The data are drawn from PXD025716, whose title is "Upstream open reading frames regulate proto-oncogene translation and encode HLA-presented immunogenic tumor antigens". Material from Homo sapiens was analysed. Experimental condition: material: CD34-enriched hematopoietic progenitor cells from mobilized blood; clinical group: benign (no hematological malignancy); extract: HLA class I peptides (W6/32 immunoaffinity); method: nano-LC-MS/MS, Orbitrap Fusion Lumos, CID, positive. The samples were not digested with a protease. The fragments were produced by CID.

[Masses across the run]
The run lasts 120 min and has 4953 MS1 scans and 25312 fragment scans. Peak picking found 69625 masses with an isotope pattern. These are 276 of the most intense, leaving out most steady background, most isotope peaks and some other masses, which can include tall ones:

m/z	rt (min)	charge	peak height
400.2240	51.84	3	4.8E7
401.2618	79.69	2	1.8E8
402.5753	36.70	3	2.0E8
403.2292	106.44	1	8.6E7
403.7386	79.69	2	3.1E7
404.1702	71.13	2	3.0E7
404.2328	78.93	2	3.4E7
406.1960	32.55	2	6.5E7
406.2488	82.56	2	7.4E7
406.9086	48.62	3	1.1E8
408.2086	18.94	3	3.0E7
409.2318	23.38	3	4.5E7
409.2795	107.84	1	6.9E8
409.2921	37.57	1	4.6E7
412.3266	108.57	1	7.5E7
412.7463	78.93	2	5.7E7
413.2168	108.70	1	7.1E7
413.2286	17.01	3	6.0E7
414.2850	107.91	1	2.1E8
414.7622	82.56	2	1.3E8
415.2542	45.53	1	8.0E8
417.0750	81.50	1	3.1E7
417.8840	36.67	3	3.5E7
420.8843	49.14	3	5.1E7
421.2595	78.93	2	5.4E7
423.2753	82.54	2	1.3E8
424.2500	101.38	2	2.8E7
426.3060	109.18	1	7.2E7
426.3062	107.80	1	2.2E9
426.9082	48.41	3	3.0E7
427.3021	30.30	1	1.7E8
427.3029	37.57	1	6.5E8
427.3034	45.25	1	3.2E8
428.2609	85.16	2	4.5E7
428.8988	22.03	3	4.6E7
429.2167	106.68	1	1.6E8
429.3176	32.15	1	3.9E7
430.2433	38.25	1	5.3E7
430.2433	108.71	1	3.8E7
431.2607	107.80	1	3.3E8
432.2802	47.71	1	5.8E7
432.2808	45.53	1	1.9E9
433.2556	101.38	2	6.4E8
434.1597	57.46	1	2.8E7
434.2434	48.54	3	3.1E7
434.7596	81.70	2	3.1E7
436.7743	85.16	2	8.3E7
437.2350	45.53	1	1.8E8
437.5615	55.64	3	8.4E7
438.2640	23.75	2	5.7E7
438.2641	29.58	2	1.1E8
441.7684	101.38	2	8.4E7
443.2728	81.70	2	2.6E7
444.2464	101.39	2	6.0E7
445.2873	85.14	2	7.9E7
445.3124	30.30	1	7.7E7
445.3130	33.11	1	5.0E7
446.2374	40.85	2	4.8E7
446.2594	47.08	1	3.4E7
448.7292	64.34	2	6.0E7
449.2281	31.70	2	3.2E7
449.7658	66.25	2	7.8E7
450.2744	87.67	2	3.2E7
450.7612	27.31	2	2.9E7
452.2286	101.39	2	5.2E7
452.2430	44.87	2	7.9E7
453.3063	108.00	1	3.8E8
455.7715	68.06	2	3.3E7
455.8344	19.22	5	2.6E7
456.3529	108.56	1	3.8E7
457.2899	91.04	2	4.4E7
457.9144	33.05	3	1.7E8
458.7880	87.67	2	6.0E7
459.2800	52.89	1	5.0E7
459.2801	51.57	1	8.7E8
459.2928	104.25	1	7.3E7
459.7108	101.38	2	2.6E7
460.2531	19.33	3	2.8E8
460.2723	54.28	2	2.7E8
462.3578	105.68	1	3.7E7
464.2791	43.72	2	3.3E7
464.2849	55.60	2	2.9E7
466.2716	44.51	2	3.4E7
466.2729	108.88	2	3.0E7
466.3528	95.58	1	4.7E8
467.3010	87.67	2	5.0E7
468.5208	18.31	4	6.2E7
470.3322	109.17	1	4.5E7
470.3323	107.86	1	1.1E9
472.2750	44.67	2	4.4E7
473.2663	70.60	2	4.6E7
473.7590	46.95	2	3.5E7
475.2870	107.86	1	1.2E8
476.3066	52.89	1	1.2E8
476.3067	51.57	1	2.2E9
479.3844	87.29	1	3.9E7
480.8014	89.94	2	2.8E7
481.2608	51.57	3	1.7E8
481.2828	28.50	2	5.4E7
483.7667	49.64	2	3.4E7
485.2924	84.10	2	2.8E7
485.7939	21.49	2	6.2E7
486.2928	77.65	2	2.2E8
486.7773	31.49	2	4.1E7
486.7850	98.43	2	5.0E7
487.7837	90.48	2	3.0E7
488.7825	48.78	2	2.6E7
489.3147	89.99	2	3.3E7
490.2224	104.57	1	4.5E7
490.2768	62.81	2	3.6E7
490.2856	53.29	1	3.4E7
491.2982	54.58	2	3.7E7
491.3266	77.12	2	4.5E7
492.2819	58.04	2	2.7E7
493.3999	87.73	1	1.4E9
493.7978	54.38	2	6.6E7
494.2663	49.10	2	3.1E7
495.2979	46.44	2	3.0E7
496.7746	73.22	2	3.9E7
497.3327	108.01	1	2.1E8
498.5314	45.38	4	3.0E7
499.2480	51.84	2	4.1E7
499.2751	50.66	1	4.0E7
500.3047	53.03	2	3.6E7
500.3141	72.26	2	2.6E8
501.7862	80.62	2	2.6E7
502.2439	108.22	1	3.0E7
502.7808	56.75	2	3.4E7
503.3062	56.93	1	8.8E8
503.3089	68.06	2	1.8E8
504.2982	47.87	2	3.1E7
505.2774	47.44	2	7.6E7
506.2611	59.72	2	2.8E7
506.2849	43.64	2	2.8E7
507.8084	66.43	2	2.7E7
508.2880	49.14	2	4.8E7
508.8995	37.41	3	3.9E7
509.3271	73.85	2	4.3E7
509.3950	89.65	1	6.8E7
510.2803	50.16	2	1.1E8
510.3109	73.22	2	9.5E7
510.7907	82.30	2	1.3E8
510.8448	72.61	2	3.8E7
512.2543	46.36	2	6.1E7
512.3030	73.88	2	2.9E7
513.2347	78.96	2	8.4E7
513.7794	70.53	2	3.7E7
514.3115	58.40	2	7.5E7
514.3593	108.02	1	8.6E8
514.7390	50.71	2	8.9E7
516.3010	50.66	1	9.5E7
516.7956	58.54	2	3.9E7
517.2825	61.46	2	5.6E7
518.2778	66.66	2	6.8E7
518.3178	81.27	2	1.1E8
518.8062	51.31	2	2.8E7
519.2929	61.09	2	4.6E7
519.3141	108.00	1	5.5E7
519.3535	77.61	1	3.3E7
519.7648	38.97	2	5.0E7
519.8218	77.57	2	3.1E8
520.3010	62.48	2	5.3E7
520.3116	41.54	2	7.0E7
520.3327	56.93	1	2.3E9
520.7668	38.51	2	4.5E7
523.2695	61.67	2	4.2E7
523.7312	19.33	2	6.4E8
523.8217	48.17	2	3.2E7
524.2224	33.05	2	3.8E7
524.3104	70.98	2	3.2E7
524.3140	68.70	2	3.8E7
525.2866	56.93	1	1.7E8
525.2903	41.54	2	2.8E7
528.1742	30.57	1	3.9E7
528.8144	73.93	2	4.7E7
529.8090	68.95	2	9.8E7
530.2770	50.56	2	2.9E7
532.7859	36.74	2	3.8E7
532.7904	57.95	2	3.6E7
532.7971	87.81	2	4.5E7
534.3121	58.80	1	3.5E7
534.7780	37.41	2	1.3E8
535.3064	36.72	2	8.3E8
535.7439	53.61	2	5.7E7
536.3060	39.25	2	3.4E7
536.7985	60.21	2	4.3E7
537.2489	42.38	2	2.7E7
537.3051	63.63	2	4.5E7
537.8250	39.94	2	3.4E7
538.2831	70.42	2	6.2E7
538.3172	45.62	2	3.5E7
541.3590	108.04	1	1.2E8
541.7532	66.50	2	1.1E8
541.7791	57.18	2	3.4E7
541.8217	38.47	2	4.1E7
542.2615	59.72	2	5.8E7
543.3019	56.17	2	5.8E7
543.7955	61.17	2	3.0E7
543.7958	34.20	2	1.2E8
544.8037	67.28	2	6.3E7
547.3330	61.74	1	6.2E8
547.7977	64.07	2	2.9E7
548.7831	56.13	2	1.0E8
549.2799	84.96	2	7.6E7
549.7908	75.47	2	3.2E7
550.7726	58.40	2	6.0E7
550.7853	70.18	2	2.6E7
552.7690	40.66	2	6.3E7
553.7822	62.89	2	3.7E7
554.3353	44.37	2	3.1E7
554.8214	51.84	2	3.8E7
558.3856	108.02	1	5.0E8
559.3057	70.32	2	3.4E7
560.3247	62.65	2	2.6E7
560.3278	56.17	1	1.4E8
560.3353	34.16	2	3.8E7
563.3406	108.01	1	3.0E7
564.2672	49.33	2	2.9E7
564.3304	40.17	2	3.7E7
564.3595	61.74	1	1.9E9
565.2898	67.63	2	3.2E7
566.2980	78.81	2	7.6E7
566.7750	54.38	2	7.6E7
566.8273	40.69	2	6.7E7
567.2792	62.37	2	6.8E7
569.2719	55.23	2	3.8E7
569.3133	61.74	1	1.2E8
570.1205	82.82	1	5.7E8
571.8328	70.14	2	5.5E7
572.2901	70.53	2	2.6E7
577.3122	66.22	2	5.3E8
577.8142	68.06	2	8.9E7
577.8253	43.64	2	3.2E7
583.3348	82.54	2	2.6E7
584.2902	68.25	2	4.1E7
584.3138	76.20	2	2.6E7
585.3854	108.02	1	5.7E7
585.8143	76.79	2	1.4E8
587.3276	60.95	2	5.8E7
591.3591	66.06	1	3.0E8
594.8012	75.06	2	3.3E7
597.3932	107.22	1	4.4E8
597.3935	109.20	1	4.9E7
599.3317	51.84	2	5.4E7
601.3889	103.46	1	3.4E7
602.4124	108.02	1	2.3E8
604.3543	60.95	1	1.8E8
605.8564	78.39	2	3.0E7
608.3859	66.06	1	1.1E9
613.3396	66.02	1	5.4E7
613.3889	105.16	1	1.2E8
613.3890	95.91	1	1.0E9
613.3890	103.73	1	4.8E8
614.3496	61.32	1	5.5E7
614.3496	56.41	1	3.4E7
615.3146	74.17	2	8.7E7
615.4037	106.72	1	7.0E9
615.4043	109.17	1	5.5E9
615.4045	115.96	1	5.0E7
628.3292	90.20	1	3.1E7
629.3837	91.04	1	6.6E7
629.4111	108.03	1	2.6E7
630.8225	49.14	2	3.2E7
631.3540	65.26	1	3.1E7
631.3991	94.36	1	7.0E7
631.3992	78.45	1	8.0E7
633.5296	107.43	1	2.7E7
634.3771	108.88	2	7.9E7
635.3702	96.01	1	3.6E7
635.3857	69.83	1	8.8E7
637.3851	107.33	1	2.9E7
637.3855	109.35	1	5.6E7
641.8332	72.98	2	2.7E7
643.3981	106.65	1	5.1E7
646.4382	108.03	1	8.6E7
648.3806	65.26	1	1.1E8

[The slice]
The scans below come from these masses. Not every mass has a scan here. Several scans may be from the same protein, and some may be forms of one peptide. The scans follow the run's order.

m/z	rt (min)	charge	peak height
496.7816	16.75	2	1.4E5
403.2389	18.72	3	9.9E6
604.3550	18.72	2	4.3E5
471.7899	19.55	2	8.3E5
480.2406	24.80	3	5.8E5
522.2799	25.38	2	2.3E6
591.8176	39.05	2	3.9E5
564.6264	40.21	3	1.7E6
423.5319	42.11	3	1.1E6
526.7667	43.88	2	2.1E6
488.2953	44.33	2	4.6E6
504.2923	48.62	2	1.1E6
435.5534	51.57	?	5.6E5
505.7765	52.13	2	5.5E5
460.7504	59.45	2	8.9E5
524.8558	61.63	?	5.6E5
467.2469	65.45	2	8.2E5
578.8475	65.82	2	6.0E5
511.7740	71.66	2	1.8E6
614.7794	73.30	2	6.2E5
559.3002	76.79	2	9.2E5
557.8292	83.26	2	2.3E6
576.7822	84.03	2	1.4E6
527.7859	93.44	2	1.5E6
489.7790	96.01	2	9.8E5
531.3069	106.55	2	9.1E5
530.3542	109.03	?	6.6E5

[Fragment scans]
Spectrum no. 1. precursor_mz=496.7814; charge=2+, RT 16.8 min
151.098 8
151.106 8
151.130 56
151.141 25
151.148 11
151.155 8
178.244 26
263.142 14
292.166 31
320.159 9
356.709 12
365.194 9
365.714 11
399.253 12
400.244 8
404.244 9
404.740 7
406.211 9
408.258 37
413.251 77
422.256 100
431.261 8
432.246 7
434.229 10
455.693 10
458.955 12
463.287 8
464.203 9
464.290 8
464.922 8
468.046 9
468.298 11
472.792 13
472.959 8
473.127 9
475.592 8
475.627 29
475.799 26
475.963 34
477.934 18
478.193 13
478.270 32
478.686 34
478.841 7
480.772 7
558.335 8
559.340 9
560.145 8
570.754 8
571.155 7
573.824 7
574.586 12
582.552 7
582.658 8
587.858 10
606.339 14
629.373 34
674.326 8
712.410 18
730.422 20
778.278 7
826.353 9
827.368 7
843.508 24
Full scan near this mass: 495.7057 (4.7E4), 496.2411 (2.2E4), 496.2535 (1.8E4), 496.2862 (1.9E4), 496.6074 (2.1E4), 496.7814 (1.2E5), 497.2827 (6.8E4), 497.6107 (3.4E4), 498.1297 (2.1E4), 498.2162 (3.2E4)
Fragment matches:
  263.14 y_2
  356.71 b_7-H2O(2+)
  365.71 b_7(2+)
  413.25 b_8-H2O(2+)
  422.26 b_8(2+)
  558.34 b_5
  629.37 b_6
  712.41 b_7-H2O
  730.42 b_7
  843.51 b_8
Putative IDs:
#1 KRTTAATLM	confident, 98%
From: Kinesin-like protein KIF11 (KIF11, P52732)

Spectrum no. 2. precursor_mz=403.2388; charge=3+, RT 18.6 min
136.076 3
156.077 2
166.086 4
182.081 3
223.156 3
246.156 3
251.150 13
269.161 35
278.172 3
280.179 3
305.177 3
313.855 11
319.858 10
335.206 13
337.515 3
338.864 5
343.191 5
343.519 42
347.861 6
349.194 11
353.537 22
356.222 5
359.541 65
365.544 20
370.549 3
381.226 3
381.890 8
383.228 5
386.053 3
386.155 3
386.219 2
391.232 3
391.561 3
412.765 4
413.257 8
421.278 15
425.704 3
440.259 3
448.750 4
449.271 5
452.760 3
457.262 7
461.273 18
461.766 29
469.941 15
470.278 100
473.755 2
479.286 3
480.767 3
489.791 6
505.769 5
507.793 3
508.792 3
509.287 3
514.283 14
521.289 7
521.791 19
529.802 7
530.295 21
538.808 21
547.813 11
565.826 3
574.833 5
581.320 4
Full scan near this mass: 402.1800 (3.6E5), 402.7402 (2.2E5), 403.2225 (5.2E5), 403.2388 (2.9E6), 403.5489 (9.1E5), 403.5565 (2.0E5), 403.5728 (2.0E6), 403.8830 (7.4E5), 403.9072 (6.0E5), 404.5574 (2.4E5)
Fragment matches:
  251.15 y_2-H2O
  269.16 y_2
  278.17 b_4(2+)
  356.22 b_5(2+)
  412.77 b_6(2+)
  461.27 b_7-H2O(2+)
  461.77 b_7-NH3(2+)
  470.28 b_7(2+)
  529.80 b_8-H2O(2+)
  530.30 b_8-NH3(2+)
  538.81 b_8(2+)
Putative IDs:
#1 RRLERLDHL	confident, 99%
From: Alpha-actinin-1 (ACTN1, P12814) (or a close relative)

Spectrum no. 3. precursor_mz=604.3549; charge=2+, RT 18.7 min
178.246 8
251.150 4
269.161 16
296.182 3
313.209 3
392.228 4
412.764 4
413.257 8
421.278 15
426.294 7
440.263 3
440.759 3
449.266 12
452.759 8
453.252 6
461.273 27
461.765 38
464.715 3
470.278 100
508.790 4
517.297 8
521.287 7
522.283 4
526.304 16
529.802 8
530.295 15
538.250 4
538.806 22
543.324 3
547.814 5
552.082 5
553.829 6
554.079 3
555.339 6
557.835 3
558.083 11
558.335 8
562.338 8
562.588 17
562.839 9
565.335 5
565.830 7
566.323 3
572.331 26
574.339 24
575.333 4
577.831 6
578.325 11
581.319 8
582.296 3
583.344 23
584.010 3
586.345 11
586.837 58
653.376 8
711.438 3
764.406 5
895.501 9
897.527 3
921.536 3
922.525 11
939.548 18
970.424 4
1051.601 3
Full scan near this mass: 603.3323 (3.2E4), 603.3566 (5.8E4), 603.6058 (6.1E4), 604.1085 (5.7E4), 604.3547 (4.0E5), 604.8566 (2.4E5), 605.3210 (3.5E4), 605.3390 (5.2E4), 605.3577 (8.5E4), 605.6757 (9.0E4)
Same neutral mass as scan 2, at another charge and at about the same time. Shared peaks include scan 2's b_6(2+), b_7(2+), b_8(2+) and y_2.
Fragment matches:
  251.15 y_2-H2O
  269.16 y_2
  296.18 b_2-NH3
  313.21 b_2
  412.76 b_6(2+)
  426.29 b_3
  461.27 b_7-H2O(2+)
  461.77 b_7-NH3(2+)
  470.28 b_7(2+)
  517.30 y_8-H2O(2+)
  526.30 y_8(2+)
  529.80 b_8-H2O(2+)
  530.30 b_8-NH3(2+)
  538.81 b_8(2+)
  555.34 b_4
  653.38 y_5
  711.44 b_5
  764.41 y_6-H2O
  895.50 y_7
  921.54 b_7-H2O
  922.53 b_7-NH3
  939.55 b_7
  1051.60 y_8
Putative IDs:
#1 RRLERLDHL	confident, 99%
From: Alpha-actinin-1 (ACTN1, P12814) (or a close relative)

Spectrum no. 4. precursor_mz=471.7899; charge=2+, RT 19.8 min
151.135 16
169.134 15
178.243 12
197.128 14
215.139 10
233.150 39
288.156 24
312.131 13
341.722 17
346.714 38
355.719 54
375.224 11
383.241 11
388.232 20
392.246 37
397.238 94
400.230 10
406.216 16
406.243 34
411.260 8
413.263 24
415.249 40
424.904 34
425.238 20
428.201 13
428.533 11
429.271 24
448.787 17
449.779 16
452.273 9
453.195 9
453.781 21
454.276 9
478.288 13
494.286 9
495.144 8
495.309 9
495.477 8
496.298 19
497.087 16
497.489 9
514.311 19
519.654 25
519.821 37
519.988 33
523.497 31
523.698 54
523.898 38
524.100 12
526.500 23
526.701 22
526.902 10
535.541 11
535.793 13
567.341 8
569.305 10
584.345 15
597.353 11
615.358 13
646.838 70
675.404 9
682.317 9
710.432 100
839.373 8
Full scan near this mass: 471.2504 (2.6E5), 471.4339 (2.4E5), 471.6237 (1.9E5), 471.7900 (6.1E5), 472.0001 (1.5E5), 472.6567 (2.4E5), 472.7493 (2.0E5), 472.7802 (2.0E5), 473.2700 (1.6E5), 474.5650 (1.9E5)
Fragment matches:
  215.14 y_2-H2O
  233.15 y_2
  346.71 b_7-H2O(2+)
  355.72 b_7(2+)
  397.24 b_8-H2O(2+)
  406.24 b_8(2+)
  411.26 y_4-H2O
  413.26 b_4
  429.27 y_4
  496.30 b_5-H2O
  514.31 b_5
  710.43 b_7
Putative IDs:
#1 GRAKTPVTL	confident, 99%
From: Lamina-associated polypeptide 2, isoforms beta/gamma (TMPO, P42167)

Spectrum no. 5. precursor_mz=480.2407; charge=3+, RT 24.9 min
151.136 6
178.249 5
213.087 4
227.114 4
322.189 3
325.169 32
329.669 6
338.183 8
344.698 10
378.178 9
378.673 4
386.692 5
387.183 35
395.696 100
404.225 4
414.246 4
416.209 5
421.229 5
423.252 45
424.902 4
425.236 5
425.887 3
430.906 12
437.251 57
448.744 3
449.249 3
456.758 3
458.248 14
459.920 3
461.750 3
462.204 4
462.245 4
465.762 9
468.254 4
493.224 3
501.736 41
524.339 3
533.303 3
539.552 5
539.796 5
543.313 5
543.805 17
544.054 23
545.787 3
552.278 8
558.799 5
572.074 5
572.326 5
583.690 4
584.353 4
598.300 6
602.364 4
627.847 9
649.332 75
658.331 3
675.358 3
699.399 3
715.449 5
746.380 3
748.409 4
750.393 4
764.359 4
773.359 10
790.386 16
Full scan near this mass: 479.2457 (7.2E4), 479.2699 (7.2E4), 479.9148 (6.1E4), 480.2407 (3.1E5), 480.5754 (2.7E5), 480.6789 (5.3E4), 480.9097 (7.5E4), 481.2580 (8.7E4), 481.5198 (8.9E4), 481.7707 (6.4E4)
Fragment matches:
  213.09 int(DP)
  325.17 y_5(2+)
  329.67 b_5-NH3(2+)
  338.18 y_2
  386.69 b_6-H2O(2+)
  387.18 b_6-NH3(2+)
  395.70 b_6(2+)
  437.25 y_3
  468.25 int(PDVR)
  493.22 b_8-NH3(2+)
  501.74 b_8(2+)
  552.28 y_4
  649.33 y_5
  658.33 b_5-NH3
  675.36 b_5
  764.36 y_6
  773.36 b_6-NH3
  790.39 b_6
Putative IDs:
#1 KRFQDDPDVRY	confident, 99%
From: Ras GTPase-activating protein 3 (RASA3, Q14644)

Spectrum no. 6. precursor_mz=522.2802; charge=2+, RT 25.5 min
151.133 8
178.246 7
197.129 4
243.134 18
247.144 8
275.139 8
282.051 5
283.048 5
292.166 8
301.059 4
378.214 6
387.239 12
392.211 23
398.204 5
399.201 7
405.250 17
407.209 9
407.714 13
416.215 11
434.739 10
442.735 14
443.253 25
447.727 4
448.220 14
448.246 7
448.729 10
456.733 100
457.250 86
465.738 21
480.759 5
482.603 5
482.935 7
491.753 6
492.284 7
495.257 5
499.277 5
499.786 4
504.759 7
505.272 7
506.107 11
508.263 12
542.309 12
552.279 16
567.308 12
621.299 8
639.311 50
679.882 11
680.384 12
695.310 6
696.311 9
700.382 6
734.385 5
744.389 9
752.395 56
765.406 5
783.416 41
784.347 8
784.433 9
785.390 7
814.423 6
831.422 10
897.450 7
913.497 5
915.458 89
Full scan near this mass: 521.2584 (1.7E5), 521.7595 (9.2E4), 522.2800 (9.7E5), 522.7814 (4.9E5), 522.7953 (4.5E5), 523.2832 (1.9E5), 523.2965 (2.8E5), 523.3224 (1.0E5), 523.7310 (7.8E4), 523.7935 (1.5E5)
Fragment matches:
  243.13 y_2-H2O
  275.14 b_2-NH3
  292.17 b_2
  387.24 b_3-H2O
  392.21 b_7(2+)
  398.20 y_3
  405.25 b_3
  447.73 b_8-H2O(2+)
  448.22 b_8-NH3(2+)
  456.73 b_8(2+)
  492.28 b_4
  495.26 y_4
  552.28 y_5
  621.30 y_6-H2O
  639.31 y_6
  734.39 y_7-H2O
  752.40 y_7
  765.41 b_7-H2O
  783.42 b_7
  897.45 y_8-H2O
  915.46 y_8
Putative IDs:
#1 KYISGPHEL	confident, 99%
From: Centromere protein F (CENPF, P49454)

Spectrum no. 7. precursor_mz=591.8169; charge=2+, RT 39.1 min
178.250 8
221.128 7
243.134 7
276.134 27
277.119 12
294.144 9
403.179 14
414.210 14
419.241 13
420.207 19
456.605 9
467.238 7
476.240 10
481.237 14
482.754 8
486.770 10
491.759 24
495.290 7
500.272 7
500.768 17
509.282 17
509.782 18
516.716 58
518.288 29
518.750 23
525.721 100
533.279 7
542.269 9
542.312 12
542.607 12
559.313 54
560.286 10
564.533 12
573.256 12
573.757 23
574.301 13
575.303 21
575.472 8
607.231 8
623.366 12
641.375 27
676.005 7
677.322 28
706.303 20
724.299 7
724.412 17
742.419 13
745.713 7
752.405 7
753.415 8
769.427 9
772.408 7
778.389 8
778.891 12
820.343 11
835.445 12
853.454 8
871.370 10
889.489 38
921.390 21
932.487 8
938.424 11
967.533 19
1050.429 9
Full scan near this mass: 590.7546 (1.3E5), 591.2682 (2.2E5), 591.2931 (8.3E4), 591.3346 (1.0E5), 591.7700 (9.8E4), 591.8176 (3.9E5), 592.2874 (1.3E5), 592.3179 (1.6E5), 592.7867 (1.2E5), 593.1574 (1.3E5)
Fragment matches:
  276.13 y_2-H2O
  277.12 y_2-NH3
  294.14 y_2
  414.21 b_4
  500.27 b_9-H2O(2+)
  500.77 b_9-NH3(2+)
  509.28 b_9(2+)
  509.78 b_9(2+)+i
  542.27 y_4
  542.31 b_5
  623.37 b_6-H2O
  641.38 b_6
  724.41 b_7-H2O
  742.42 b_7
  752.41 y_6-NH3
  769.43 y_6
  889.49 b_8
Putative IDs:
#1 GRAEKVTFQF	confident, 99%
From: Sorting and assembly machinery component 50 homolog (SAMM50, Q9Y512)

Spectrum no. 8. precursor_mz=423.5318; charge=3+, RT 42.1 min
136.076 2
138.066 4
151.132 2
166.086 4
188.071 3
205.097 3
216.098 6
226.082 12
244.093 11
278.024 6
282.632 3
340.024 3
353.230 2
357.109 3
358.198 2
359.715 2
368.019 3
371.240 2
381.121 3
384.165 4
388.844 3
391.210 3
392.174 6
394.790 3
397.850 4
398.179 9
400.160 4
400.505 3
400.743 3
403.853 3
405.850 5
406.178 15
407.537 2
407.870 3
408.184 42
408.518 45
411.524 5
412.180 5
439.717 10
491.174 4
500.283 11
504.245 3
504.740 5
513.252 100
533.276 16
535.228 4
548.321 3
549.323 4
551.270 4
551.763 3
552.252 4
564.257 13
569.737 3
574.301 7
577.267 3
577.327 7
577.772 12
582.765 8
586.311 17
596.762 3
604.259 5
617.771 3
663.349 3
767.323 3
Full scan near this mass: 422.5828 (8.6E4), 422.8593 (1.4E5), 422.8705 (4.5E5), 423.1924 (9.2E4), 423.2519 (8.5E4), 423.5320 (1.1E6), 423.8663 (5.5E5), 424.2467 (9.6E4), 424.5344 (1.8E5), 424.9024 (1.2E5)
Fragment matches:
  166.09 y_1
  216.10 a_2
  226.08 b_2-H2O
  244.09 b_2
  282.63 y_4(2+)
  400.16 y_3-NH3
  439.72 y_7(2+)
  504.25 y_8-H2O(2+)
  504.74 y_8-NH3(2+)
  513.25 y_8(2+)
  552.25 b_9(2+)
  564.26 y_4
  577.77 y_9(2+)
Putative IDs:
#1 NEFRASFNHF	confident, 99%
From: Alpha-actinin-1 (ACTN1, P12814) (or a close relative)

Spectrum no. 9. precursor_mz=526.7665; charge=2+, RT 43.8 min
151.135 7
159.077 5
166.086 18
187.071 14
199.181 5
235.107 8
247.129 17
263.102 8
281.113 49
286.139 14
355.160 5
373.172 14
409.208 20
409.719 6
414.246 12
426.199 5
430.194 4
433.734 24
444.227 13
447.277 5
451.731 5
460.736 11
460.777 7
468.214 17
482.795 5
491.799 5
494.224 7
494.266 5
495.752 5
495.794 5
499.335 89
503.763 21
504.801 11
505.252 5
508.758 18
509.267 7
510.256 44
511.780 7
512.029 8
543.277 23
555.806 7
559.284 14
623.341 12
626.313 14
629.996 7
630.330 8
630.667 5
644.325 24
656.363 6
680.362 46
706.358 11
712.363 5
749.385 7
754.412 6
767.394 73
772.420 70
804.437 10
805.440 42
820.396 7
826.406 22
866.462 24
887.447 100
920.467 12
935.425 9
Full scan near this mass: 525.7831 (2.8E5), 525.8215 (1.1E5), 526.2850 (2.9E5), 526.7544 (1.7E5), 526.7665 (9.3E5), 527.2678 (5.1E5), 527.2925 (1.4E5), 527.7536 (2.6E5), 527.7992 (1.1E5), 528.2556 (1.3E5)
Fragment matches:
  159.08 a_2
  166.09 y_1
  187.07 b_2
  263.10 y_2-H2O
  281.11 y_2
  286.14 b_3
  355.16 b_4-H2O
  373.17 b_4
  409.21 y_3
  430.19 b_5
  433.73 y_8(2+)
  444.23 b_9(2+)
  510.26 y_4
  543.28 b_6
  623.34 y_5
  626.31 b_7-H2O
  644.33 b_7
  680.36 y_6
  749.39 y_7-H2O
  754.41 b_8-H2O
  767.39 y_7
  772.42 b_8
  866.46 y_8
  887.45 b_9
Putative IDs:
#1 GEVSGLTKDF	confident, 99%
From: Threonylcarbamoyladenosine tRNA methylthiotransferase (CDKAL1, Q5VV42)

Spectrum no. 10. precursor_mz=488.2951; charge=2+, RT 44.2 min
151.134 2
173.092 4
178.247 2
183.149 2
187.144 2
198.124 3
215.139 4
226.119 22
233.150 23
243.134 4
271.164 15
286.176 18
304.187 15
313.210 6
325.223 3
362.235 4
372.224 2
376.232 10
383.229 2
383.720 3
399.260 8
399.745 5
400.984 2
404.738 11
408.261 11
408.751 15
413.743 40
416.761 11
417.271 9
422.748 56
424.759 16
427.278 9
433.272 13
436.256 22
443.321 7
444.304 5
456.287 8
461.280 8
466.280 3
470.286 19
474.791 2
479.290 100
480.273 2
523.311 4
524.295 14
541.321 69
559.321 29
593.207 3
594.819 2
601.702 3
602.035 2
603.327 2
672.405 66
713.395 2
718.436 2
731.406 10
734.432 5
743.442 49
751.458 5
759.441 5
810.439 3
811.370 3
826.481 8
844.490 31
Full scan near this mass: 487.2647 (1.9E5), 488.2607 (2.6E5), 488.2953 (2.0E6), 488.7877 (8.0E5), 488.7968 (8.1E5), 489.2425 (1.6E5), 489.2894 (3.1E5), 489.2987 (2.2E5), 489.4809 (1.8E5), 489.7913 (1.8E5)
Fragment matches:
  173.09 int(AT)
  215.14 y_2-H2O
  233.15 y_2
  286.18 y_3-H2O
  304.19 y_3
  372.22 b_7(2+)
  399.26 y_4-H2O
  413.74 b_8-H2O(2+)
  417.27 y_4
  422.75 b_8(2+)
  479.29 parent-H2O(2+)
  559.32 b_5
  672.41 b_6
  718.44 y_7
  743.44 b_7
  826.48 b_8-H2O
  844.49 b_8
Putative IDs:
#1 TRTSIIATI	confident, 99%
From: Kinesin-like protein KIF11 (KIF11, P52732)

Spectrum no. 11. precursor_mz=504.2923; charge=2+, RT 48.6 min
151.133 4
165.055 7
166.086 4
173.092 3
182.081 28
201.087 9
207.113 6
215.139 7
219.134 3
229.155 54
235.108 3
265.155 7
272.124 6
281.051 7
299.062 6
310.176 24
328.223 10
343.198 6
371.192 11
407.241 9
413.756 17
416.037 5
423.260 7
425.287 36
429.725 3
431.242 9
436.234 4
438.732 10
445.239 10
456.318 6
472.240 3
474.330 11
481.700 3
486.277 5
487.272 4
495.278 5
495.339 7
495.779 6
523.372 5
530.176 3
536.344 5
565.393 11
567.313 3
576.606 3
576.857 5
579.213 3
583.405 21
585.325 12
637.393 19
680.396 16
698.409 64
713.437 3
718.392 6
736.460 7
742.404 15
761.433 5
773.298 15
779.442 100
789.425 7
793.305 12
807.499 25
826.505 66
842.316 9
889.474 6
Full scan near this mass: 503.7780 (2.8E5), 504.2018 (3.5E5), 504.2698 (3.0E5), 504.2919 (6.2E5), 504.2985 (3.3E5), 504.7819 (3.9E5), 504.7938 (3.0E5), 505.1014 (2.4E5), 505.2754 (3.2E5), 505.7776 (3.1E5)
Fragment matches:
  173.09 a_2
  182.08 y_1
  201.09 b_2
  215.14 int(TL)
  272.12 b_3
  310.18 y_2
  328.22 int(TLI)
  343.20 a_4
  371.19 b_4
  413.76 b_8(2+)
  423.26 y_3
  456.32 int(TLIK)
  472.24 b_5
  495.78 parent-NH3(2+)
  536.34 y_4
  567.31 b_6-H2O
  585.33 b_6
  637.39 y_5
  680.40 b_7-H2O
  698.41 b_7
  736.46 y_6
  807.50 y_7
  826.51 b_8
Putative IDs:
#1 AEAVTLIKY	confident, 99%
From: Zinc finger BED domain-containing protein 5 (ZBED5, Q49AG3)

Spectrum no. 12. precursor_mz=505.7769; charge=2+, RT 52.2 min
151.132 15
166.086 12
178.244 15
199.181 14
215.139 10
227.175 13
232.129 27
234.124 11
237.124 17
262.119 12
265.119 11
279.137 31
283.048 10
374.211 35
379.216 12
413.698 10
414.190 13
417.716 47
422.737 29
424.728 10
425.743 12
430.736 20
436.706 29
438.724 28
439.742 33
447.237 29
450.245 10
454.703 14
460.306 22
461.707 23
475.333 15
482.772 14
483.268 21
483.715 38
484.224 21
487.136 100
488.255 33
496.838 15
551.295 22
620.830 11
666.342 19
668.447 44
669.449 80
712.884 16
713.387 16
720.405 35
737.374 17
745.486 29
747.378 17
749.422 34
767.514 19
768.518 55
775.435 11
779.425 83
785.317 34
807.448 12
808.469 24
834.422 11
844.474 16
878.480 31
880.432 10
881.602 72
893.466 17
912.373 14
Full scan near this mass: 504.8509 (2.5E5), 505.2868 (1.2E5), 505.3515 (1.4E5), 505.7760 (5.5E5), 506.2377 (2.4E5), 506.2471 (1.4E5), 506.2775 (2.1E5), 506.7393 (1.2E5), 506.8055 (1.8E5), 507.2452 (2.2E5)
Fragment matches:
  232.13 y_2
  438.72 b_8-NH3(2+)
  447.24 b_8(2+)
  666.34 b_6
  779.43 b_7
  808.47 y_7
  893.47 b_8
Putative IDs:
#1 AMLNHVLNV	probable, 90%
From: Phosphatidylinositol-3-phosphatase SAC1 (SACM1L, Q9NTJ5)

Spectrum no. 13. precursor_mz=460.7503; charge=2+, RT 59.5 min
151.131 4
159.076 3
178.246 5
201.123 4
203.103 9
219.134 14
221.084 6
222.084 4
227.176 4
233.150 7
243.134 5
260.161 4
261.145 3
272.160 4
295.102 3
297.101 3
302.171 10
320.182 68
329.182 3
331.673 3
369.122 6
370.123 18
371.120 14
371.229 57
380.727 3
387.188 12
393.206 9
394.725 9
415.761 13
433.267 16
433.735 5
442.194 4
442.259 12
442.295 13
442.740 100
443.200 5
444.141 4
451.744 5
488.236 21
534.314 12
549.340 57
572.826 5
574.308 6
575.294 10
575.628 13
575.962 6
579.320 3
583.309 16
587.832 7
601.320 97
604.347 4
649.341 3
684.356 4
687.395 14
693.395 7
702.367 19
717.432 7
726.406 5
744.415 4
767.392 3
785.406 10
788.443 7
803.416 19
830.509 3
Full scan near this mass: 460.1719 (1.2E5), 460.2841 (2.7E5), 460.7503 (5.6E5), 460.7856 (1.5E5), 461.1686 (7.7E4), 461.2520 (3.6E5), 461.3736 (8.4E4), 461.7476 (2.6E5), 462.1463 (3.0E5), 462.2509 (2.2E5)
Fragment matches:
  159.08 b_2
  201.12 y_2-H2O
  203.10 int(TT)
  219.13 y_2
  272.16 b_3
  302.17 y_3-H2O
  320.18 y_3
  387.19 b_4
  433.27 y_4
  451.74 parent-H2O(2+)
  488.24 b_5
  534.31 y_5
  583.31 b_6-H2O
  601.32 b_6
  649.34 y_6
  684.36 b_7-H2O
  702.37 b_7
  744.42 y_7-H2O
  785.41 b_8-H2O
  803.42 b_8
Putative IDs:
#1 SALDTITTV	confident, 99%
From: Kinesin-like protein KIF11 (KIF11, P52732)
Likely also present: LLPPQPALA, 2+, precursor 460.28. Ions: b_2 227.18, y_4 371.23, b_5 549.34, y_7 693.40, b_7 717.43, b_8 830.51

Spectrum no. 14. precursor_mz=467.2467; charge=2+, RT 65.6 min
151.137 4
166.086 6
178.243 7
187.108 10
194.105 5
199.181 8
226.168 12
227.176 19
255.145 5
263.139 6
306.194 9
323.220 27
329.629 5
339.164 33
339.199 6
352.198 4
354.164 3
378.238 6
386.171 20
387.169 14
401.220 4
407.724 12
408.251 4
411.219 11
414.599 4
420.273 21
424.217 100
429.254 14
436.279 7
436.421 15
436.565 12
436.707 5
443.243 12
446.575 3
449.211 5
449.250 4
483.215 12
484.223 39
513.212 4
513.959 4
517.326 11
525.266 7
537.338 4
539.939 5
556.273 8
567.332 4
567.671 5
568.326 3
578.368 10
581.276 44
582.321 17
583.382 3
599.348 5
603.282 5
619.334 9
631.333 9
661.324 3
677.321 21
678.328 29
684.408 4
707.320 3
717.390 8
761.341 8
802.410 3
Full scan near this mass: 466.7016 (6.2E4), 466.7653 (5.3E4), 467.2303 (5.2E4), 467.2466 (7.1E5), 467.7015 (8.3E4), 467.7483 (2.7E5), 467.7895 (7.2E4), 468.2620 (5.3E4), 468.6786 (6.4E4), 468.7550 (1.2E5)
Fragment matches:
  166.09 y_1
  199.18 a_2
  227.18 b_2
  263.14 y_2
  429.25 b_4
  707.32 y_7
Putative IDs:
#1 ILMANGAPF	probable, 90%
From: GA-binding protein subunit beta-1 (GABPB1, Q06547)

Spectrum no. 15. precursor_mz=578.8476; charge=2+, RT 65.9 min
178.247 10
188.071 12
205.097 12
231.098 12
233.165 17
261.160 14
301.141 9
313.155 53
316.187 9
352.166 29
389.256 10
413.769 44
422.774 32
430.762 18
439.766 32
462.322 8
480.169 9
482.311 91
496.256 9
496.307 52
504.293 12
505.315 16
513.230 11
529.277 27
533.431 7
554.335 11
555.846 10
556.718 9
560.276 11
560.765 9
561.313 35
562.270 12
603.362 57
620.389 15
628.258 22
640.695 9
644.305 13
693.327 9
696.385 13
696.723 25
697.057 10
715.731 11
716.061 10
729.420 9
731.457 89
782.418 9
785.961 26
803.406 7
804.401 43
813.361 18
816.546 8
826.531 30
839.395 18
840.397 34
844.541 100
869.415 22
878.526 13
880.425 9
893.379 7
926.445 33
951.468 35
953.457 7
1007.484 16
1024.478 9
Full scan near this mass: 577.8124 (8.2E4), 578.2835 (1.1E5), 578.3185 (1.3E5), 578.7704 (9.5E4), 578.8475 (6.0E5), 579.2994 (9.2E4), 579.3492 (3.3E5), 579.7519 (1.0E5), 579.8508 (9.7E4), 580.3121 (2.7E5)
Fragment matches:
  313.16 y_2
  389.26 int(KIF)
  413.77 b_7-H2O(2+)
  422.77 b_7(2+)
  496.31 b_8(2+)
  504.29 b_4
  554.34 y_4
  603.36 b_5
  731.46 b_6
  816.55 a_7
  826.53 b_7-H2O
  844.54 b_7
Putative IDs:
#1 SRIFVKIFF	confident, 99%
From: Pre-mRNA-splicing factor CWC22 homolog (CWC22, Q9HCG8)

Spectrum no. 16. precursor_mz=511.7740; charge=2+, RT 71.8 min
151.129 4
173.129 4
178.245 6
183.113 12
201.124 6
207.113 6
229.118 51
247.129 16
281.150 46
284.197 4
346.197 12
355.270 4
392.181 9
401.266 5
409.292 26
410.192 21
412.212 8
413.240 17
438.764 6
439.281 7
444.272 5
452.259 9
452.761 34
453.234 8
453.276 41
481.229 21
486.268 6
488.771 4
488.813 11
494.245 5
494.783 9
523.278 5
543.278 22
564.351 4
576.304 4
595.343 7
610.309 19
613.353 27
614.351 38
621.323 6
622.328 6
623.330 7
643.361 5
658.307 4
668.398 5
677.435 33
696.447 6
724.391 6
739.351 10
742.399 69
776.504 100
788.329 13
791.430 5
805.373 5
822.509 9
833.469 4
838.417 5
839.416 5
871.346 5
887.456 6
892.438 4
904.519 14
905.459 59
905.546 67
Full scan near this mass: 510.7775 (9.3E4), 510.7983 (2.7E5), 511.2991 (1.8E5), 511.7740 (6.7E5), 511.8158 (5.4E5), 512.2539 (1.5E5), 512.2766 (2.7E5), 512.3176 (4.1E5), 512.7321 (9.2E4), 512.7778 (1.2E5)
Fragment matches:
  281.15 y_2
  284.20 b_3
  392.18 y_3-H2O
  410.19 y_3
  413.24 b_4
  523.28 y_4
  595.34 b_6-H2O
  610.31 y_5
  613.35 b_6
  724.39 b_7-H2O
  739.35 y_6
  742.40 b_7
  838.42 y_7
  887.46 b_8-H2O
  905.46 b_8
Putative IDs:
#1 ALVESLEYV	confident, 99%
From: Midasin (MDN1, Q9NU22)
Likely also present: SIIHILVEV, 2+, precursor 511.82. Ions: b_2 201.12, y_2 247.13, y_3 346.20, b_5 564.35, b_6 677.44, b_7 776.50, y_7 822.51, b_8 905.55

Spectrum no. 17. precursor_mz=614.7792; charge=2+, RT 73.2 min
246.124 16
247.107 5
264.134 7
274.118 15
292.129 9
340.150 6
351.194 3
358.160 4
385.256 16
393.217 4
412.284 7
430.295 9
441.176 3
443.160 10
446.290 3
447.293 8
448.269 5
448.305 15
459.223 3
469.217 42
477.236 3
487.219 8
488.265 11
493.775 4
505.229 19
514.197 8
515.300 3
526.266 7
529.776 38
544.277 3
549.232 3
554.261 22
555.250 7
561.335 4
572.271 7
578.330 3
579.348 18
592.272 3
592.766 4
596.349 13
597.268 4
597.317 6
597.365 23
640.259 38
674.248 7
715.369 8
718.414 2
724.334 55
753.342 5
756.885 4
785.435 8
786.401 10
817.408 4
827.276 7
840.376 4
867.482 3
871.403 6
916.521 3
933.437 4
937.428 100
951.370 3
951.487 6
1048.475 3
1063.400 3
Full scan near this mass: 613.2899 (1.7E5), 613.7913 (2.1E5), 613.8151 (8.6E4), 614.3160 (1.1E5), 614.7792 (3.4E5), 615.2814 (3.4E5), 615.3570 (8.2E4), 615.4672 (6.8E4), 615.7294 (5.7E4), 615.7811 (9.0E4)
Fragment matches:
  340.15 b_3-H2O
  358.16 b_3
  443.16 y_3
  477.24 a_4
  487.22 b_4-H2O
  505.23 b_4
  514.20 y_4
  715.37 b_6
  724.33 y_6
  786.40 b_7
  871.40 y_7
  933.44 b_8
Putative IDs:
#1 EEVFPLAM(ox)NY	confident, 98%
From: G1/S-specific cyclin-D2 (CCND2, P30279) (or a close relative)

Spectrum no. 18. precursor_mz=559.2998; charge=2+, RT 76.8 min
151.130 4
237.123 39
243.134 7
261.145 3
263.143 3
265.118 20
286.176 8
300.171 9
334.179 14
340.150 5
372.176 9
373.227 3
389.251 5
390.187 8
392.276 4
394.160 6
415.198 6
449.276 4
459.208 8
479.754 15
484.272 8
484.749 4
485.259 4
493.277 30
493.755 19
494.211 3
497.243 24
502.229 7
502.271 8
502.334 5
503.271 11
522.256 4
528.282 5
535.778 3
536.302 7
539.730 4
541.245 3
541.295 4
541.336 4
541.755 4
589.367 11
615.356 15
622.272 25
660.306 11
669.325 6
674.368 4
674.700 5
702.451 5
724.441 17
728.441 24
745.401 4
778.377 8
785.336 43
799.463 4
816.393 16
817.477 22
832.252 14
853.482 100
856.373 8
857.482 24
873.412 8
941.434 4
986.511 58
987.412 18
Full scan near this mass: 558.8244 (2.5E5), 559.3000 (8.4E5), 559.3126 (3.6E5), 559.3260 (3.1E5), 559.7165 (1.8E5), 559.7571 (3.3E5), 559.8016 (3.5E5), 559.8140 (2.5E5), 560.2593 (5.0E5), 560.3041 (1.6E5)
Fragment matches:
  237.12 a_2
  265.12 b_2
  394.16 b_3
  449.28 y_4
  484.75 b_8-H2O(2+)
  493.76 b_8(2+)
  522.26 b_4
  669.33 b_5
  724.44 y_6
  816.39 b_6
  853.48 y_7
  873.41 b_7
Putative IDs:
#1 TYEKFFGLL	confident, 99%
From: Pre-mRNA-splicing factor CWC22 homolog (CWC22, Q9HCG8)
Likely also present: KLMELLEEI, 2+, precursor 559.31. Ions: y_2 261.15, b_3 373.23, y_3 390.19, b_4 502.27, y_4 503.27, b_5 615.36, b_6 728.44, y_6 745.40, b_7 857.48

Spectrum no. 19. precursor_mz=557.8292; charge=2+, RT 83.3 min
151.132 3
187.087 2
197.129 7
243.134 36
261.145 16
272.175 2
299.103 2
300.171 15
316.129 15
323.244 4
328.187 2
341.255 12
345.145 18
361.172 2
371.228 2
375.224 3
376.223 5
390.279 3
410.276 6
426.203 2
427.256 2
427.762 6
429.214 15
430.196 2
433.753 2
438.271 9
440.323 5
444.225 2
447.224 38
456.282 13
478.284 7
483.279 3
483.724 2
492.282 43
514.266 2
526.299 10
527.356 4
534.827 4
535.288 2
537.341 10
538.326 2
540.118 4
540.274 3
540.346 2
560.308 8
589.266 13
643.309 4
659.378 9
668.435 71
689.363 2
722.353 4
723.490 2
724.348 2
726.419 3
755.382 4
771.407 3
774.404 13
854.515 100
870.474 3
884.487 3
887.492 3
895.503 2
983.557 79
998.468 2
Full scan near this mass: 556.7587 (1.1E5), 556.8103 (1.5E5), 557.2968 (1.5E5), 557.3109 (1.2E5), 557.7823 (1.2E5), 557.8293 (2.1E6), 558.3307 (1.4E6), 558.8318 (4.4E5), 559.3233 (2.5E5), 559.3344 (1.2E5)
Fragment matches:
  243.13 y_2-H2O
  261.15 y_2
  272.18 int(LW-CO)
  300.17 int(LW)
  316.13 int(WE)
  323.24 b_3-H2O
  328.19 int(VLD)
  341.26 b_3
  427.26 int(VLDV)
  427.76 b_7(2+)
  429.21 y_3-H2O
  438.27 b_4-H2O
  447.22 y_3
  456.28 b_4
  483.28 b_8-H2O(2+)
  492.28 b_8(2+)
  514.27 int(DVLW)
  537.34 b_5-H2O
  538.33 b_5-NH3
  560.31 y_4
  659.38 y_5
  668.44 b_6
  774.40 y_6
  854.52 b_7
  887.49 y_7
  983.56 b_8
Putative IDs:
#1 KVLDVLWEL	confident, 99%
From: Ubiquitin carboxyl-terminal hydrolase 24 (USP24, Q9UPU5)

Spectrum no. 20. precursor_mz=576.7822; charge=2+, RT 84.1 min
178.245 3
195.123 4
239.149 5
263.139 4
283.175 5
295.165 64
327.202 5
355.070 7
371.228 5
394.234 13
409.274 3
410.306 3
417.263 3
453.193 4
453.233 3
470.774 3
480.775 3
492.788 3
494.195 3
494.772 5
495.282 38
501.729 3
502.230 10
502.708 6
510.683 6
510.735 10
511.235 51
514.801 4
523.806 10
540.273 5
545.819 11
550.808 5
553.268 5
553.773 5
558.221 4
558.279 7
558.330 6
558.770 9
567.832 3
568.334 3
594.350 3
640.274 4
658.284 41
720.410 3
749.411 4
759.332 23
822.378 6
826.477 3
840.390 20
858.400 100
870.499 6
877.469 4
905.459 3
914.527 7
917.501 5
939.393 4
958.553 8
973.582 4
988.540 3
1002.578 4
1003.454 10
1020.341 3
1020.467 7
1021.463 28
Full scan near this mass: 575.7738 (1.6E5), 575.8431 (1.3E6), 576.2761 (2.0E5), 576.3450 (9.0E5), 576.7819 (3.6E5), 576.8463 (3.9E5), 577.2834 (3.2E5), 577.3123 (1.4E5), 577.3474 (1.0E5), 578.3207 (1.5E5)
Fragment matches:
  263.14 int(VY)
  295.17 y_2
  394.23 y_3
  495.28 y_4
  594.35 y_5
  640.27 b_5-H2O
  658.28 b_5
  759.33 b_6
  840.39 b_7-H2O
  858.40 b_7
  1003.45 b_8-H2O
  1021.46 b_8
Putative IDs:
#1 EWDQVTVYL	confident, 99%
From: Ribosomal biogenesis protein LAS1L (LAS1L, Q9Y4W2)

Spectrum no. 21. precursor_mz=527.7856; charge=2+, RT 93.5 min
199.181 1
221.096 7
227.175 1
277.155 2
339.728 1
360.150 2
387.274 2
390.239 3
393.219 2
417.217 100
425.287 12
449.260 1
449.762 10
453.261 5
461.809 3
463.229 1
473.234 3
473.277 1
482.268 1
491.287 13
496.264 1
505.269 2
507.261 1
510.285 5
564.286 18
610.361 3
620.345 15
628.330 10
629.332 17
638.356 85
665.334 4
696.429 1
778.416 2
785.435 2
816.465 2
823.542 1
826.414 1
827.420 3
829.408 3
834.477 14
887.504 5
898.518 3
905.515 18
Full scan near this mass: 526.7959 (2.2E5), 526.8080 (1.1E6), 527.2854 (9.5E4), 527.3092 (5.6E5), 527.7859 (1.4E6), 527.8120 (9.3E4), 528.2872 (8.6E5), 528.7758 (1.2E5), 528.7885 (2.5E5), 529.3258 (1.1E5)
Fragment matches:
  221.10 y_2
  277.16 b_2
  390.24 b_3
  417.22 y_4
  473.28 b_4-H2O
  491.29 b_4
  564.29 y_5
  610.36 a_5
  620.35 b_5-H2O
  638.36 b_5
  665.33 y_6
  778.42 y_7
  816.47 b_7-H2O
  834.48 b_7
  887.50 b_8-H2O
  905.52 b_8
Putative IDs:
#1 IYLTFPVAM	confident, 99%
From: Protein PET100 homolog, mitochondrial (PET100, P0DJ07)

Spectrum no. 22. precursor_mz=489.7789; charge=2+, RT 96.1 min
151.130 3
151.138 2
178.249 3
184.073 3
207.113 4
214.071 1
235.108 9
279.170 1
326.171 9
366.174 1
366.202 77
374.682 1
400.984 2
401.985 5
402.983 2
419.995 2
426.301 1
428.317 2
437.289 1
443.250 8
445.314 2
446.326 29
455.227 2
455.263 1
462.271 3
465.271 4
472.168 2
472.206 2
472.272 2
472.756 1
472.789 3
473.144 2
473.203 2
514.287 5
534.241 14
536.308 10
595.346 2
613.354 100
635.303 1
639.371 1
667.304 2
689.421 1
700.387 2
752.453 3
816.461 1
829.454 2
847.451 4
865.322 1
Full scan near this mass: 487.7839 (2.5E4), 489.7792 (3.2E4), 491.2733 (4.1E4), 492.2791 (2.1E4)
Fragment matches:
  207.11 int(SF-CO)
  235.11 int(SF)
  279.17 y_2
  366.20 y_3
  443.25 b_4
  465.27 y_4
  514.29 b_5
  536.31 y_5
  595.35 b_6-H2O
  613.35 b_6
  700.39 b_7
  847.45 b_8
Putative IDs:
#1 SLLEAVSFL	confident, 99%
From: Phosphorylase b kinase gamma catalytic chain, liver/testis isoform (PHKG2, P15735)

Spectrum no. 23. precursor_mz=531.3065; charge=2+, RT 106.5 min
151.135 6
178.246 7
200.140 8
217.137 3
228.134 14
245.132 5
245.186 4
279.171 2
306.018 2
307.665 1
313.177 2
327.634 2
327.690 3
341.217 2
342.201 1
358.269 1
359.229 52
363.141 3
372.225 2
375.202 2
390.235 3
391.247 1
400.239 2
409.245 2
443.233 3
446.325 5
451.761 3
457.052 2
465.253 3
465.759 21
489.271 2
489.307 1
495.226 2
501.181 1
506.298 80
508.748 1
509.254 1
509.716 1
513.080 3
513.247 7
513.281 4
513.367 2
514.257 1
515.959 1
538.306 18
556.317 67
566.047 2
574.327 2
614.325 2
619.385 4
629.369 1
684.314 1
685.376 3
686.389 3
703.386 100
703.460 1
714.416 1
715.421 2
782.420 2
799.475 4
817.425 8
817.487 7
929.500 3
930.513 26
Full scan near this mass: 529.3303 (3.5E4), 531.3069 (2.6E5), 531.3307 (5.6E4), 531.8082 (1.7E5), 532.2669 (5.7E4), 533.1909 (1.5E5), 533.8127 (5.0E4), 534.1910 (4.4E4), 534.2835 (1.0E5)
Fragment matches:
  200.14 int(NL-CO)
  217.14 a_2
  228.13 int(NL)
  245.13 b_2
  245.19 y_2
  341.22 y_3-H2O
  342.20 y_3-NH3
  359.23 y_3
  375.20 int(IFN)
  443.23 b_4
  489.27 y_4-NH3
  506.30 y_4
  538.31 b_5-H2O
  556.32 b_5
  619.39 y_5
  685.38 b_6-H2O
  686.39 int(PTIFNL)
  703.39 b_6
  799.48 y_7-H2O
  817.43 b_7
  817.49 y_7
  930.51 b_8
Putative IDs:
#1 IMPTIFNLI	confident, 99%
From: CLIP-associating protein 1 (CLASP1, Q7Z460)

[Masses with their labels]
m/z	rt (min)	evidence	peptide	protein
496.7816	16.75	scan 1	KRTTAATLM	KIF11
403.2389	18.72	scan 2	RRLERLDHL	ACTN1 (or a close relative)
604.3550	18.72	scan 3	RRLERLDHL	ACTN1 (or a close relative)
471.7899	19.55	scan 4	GRAKTPVTL	TMPO
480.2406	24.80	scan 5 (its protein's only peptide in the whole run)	KRFQDDPDVRY	RASA3 (rests on one peptide)
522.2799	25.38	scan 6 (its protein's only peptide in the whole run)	KYISGPHEL	CENPF (rests on one peptide)
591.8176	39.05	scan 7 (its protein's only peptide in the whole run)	GRAEKVTFQF	SAMM50 (rests on one peptide)
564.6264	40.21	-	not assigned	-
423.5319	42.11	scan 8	NEFRASFNHF	ACTN1 (or a close relative)
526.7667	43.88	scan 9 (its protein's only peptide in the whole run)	GEVSGLTKDF	CDKAL1 (rests on one peptide)
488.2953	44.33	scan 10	TRTSIIATI	KIF11
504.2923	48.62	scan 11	AEAVTLIKY	ZBED5
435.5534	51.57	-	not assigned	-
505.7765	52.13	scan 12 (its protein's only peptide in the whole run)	AMLNHVLNV	SACM1L (rests on one peptide)
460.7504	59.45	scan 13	SALDTITTV	KIF11
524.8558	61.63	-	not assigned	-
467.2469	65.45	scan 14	ILMANGAPF	GABPB1
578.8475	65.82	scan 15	SRIFVKIFF	CWC22
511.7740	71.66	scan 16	ALVESLEYV	MDN1
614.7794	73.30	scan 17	EEVFPLAM(ox)NY	CCND2 (or a close relative)
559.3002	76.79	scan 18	TYEKFFGLL	CWC22
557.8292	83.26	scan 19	KVLDVLWEL	USP24
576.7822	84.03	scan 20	EWDQVTVYL	LAS1L
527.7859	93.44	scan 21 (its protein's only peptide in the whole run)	IYLTFPVAM	PET100 (rests on one peptide)
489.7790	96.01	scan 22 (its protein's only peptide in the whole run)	SLLEAVSFL	PHKG2 (rests on one peptide)
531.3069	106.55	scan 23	IMPTIFNLI	CLASP1
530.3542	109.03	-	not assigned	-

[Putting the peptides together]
- Scans 1, 10 and 13: 3 peptides of Kinesin-like protein KIF11 (KIF11, P52732). These scans cover residues 220-228, 328-336 and 576-584 of its 1056 residues.
- Scans 2, 3 and 8: 2 peptides of Alpha-actinin-1 (ACTN1, P12814). These scans cover residues 387-395 and 749-758 of its 892 residues. Each could also come from a close relative.
- Scans 15 and 18: 2 peptides of Pre-mRNA-splicing factor CWC22 homolog (CWC22, Q9HCG8). These scans cover residues 502-510 and 579-587 of its 908 residues.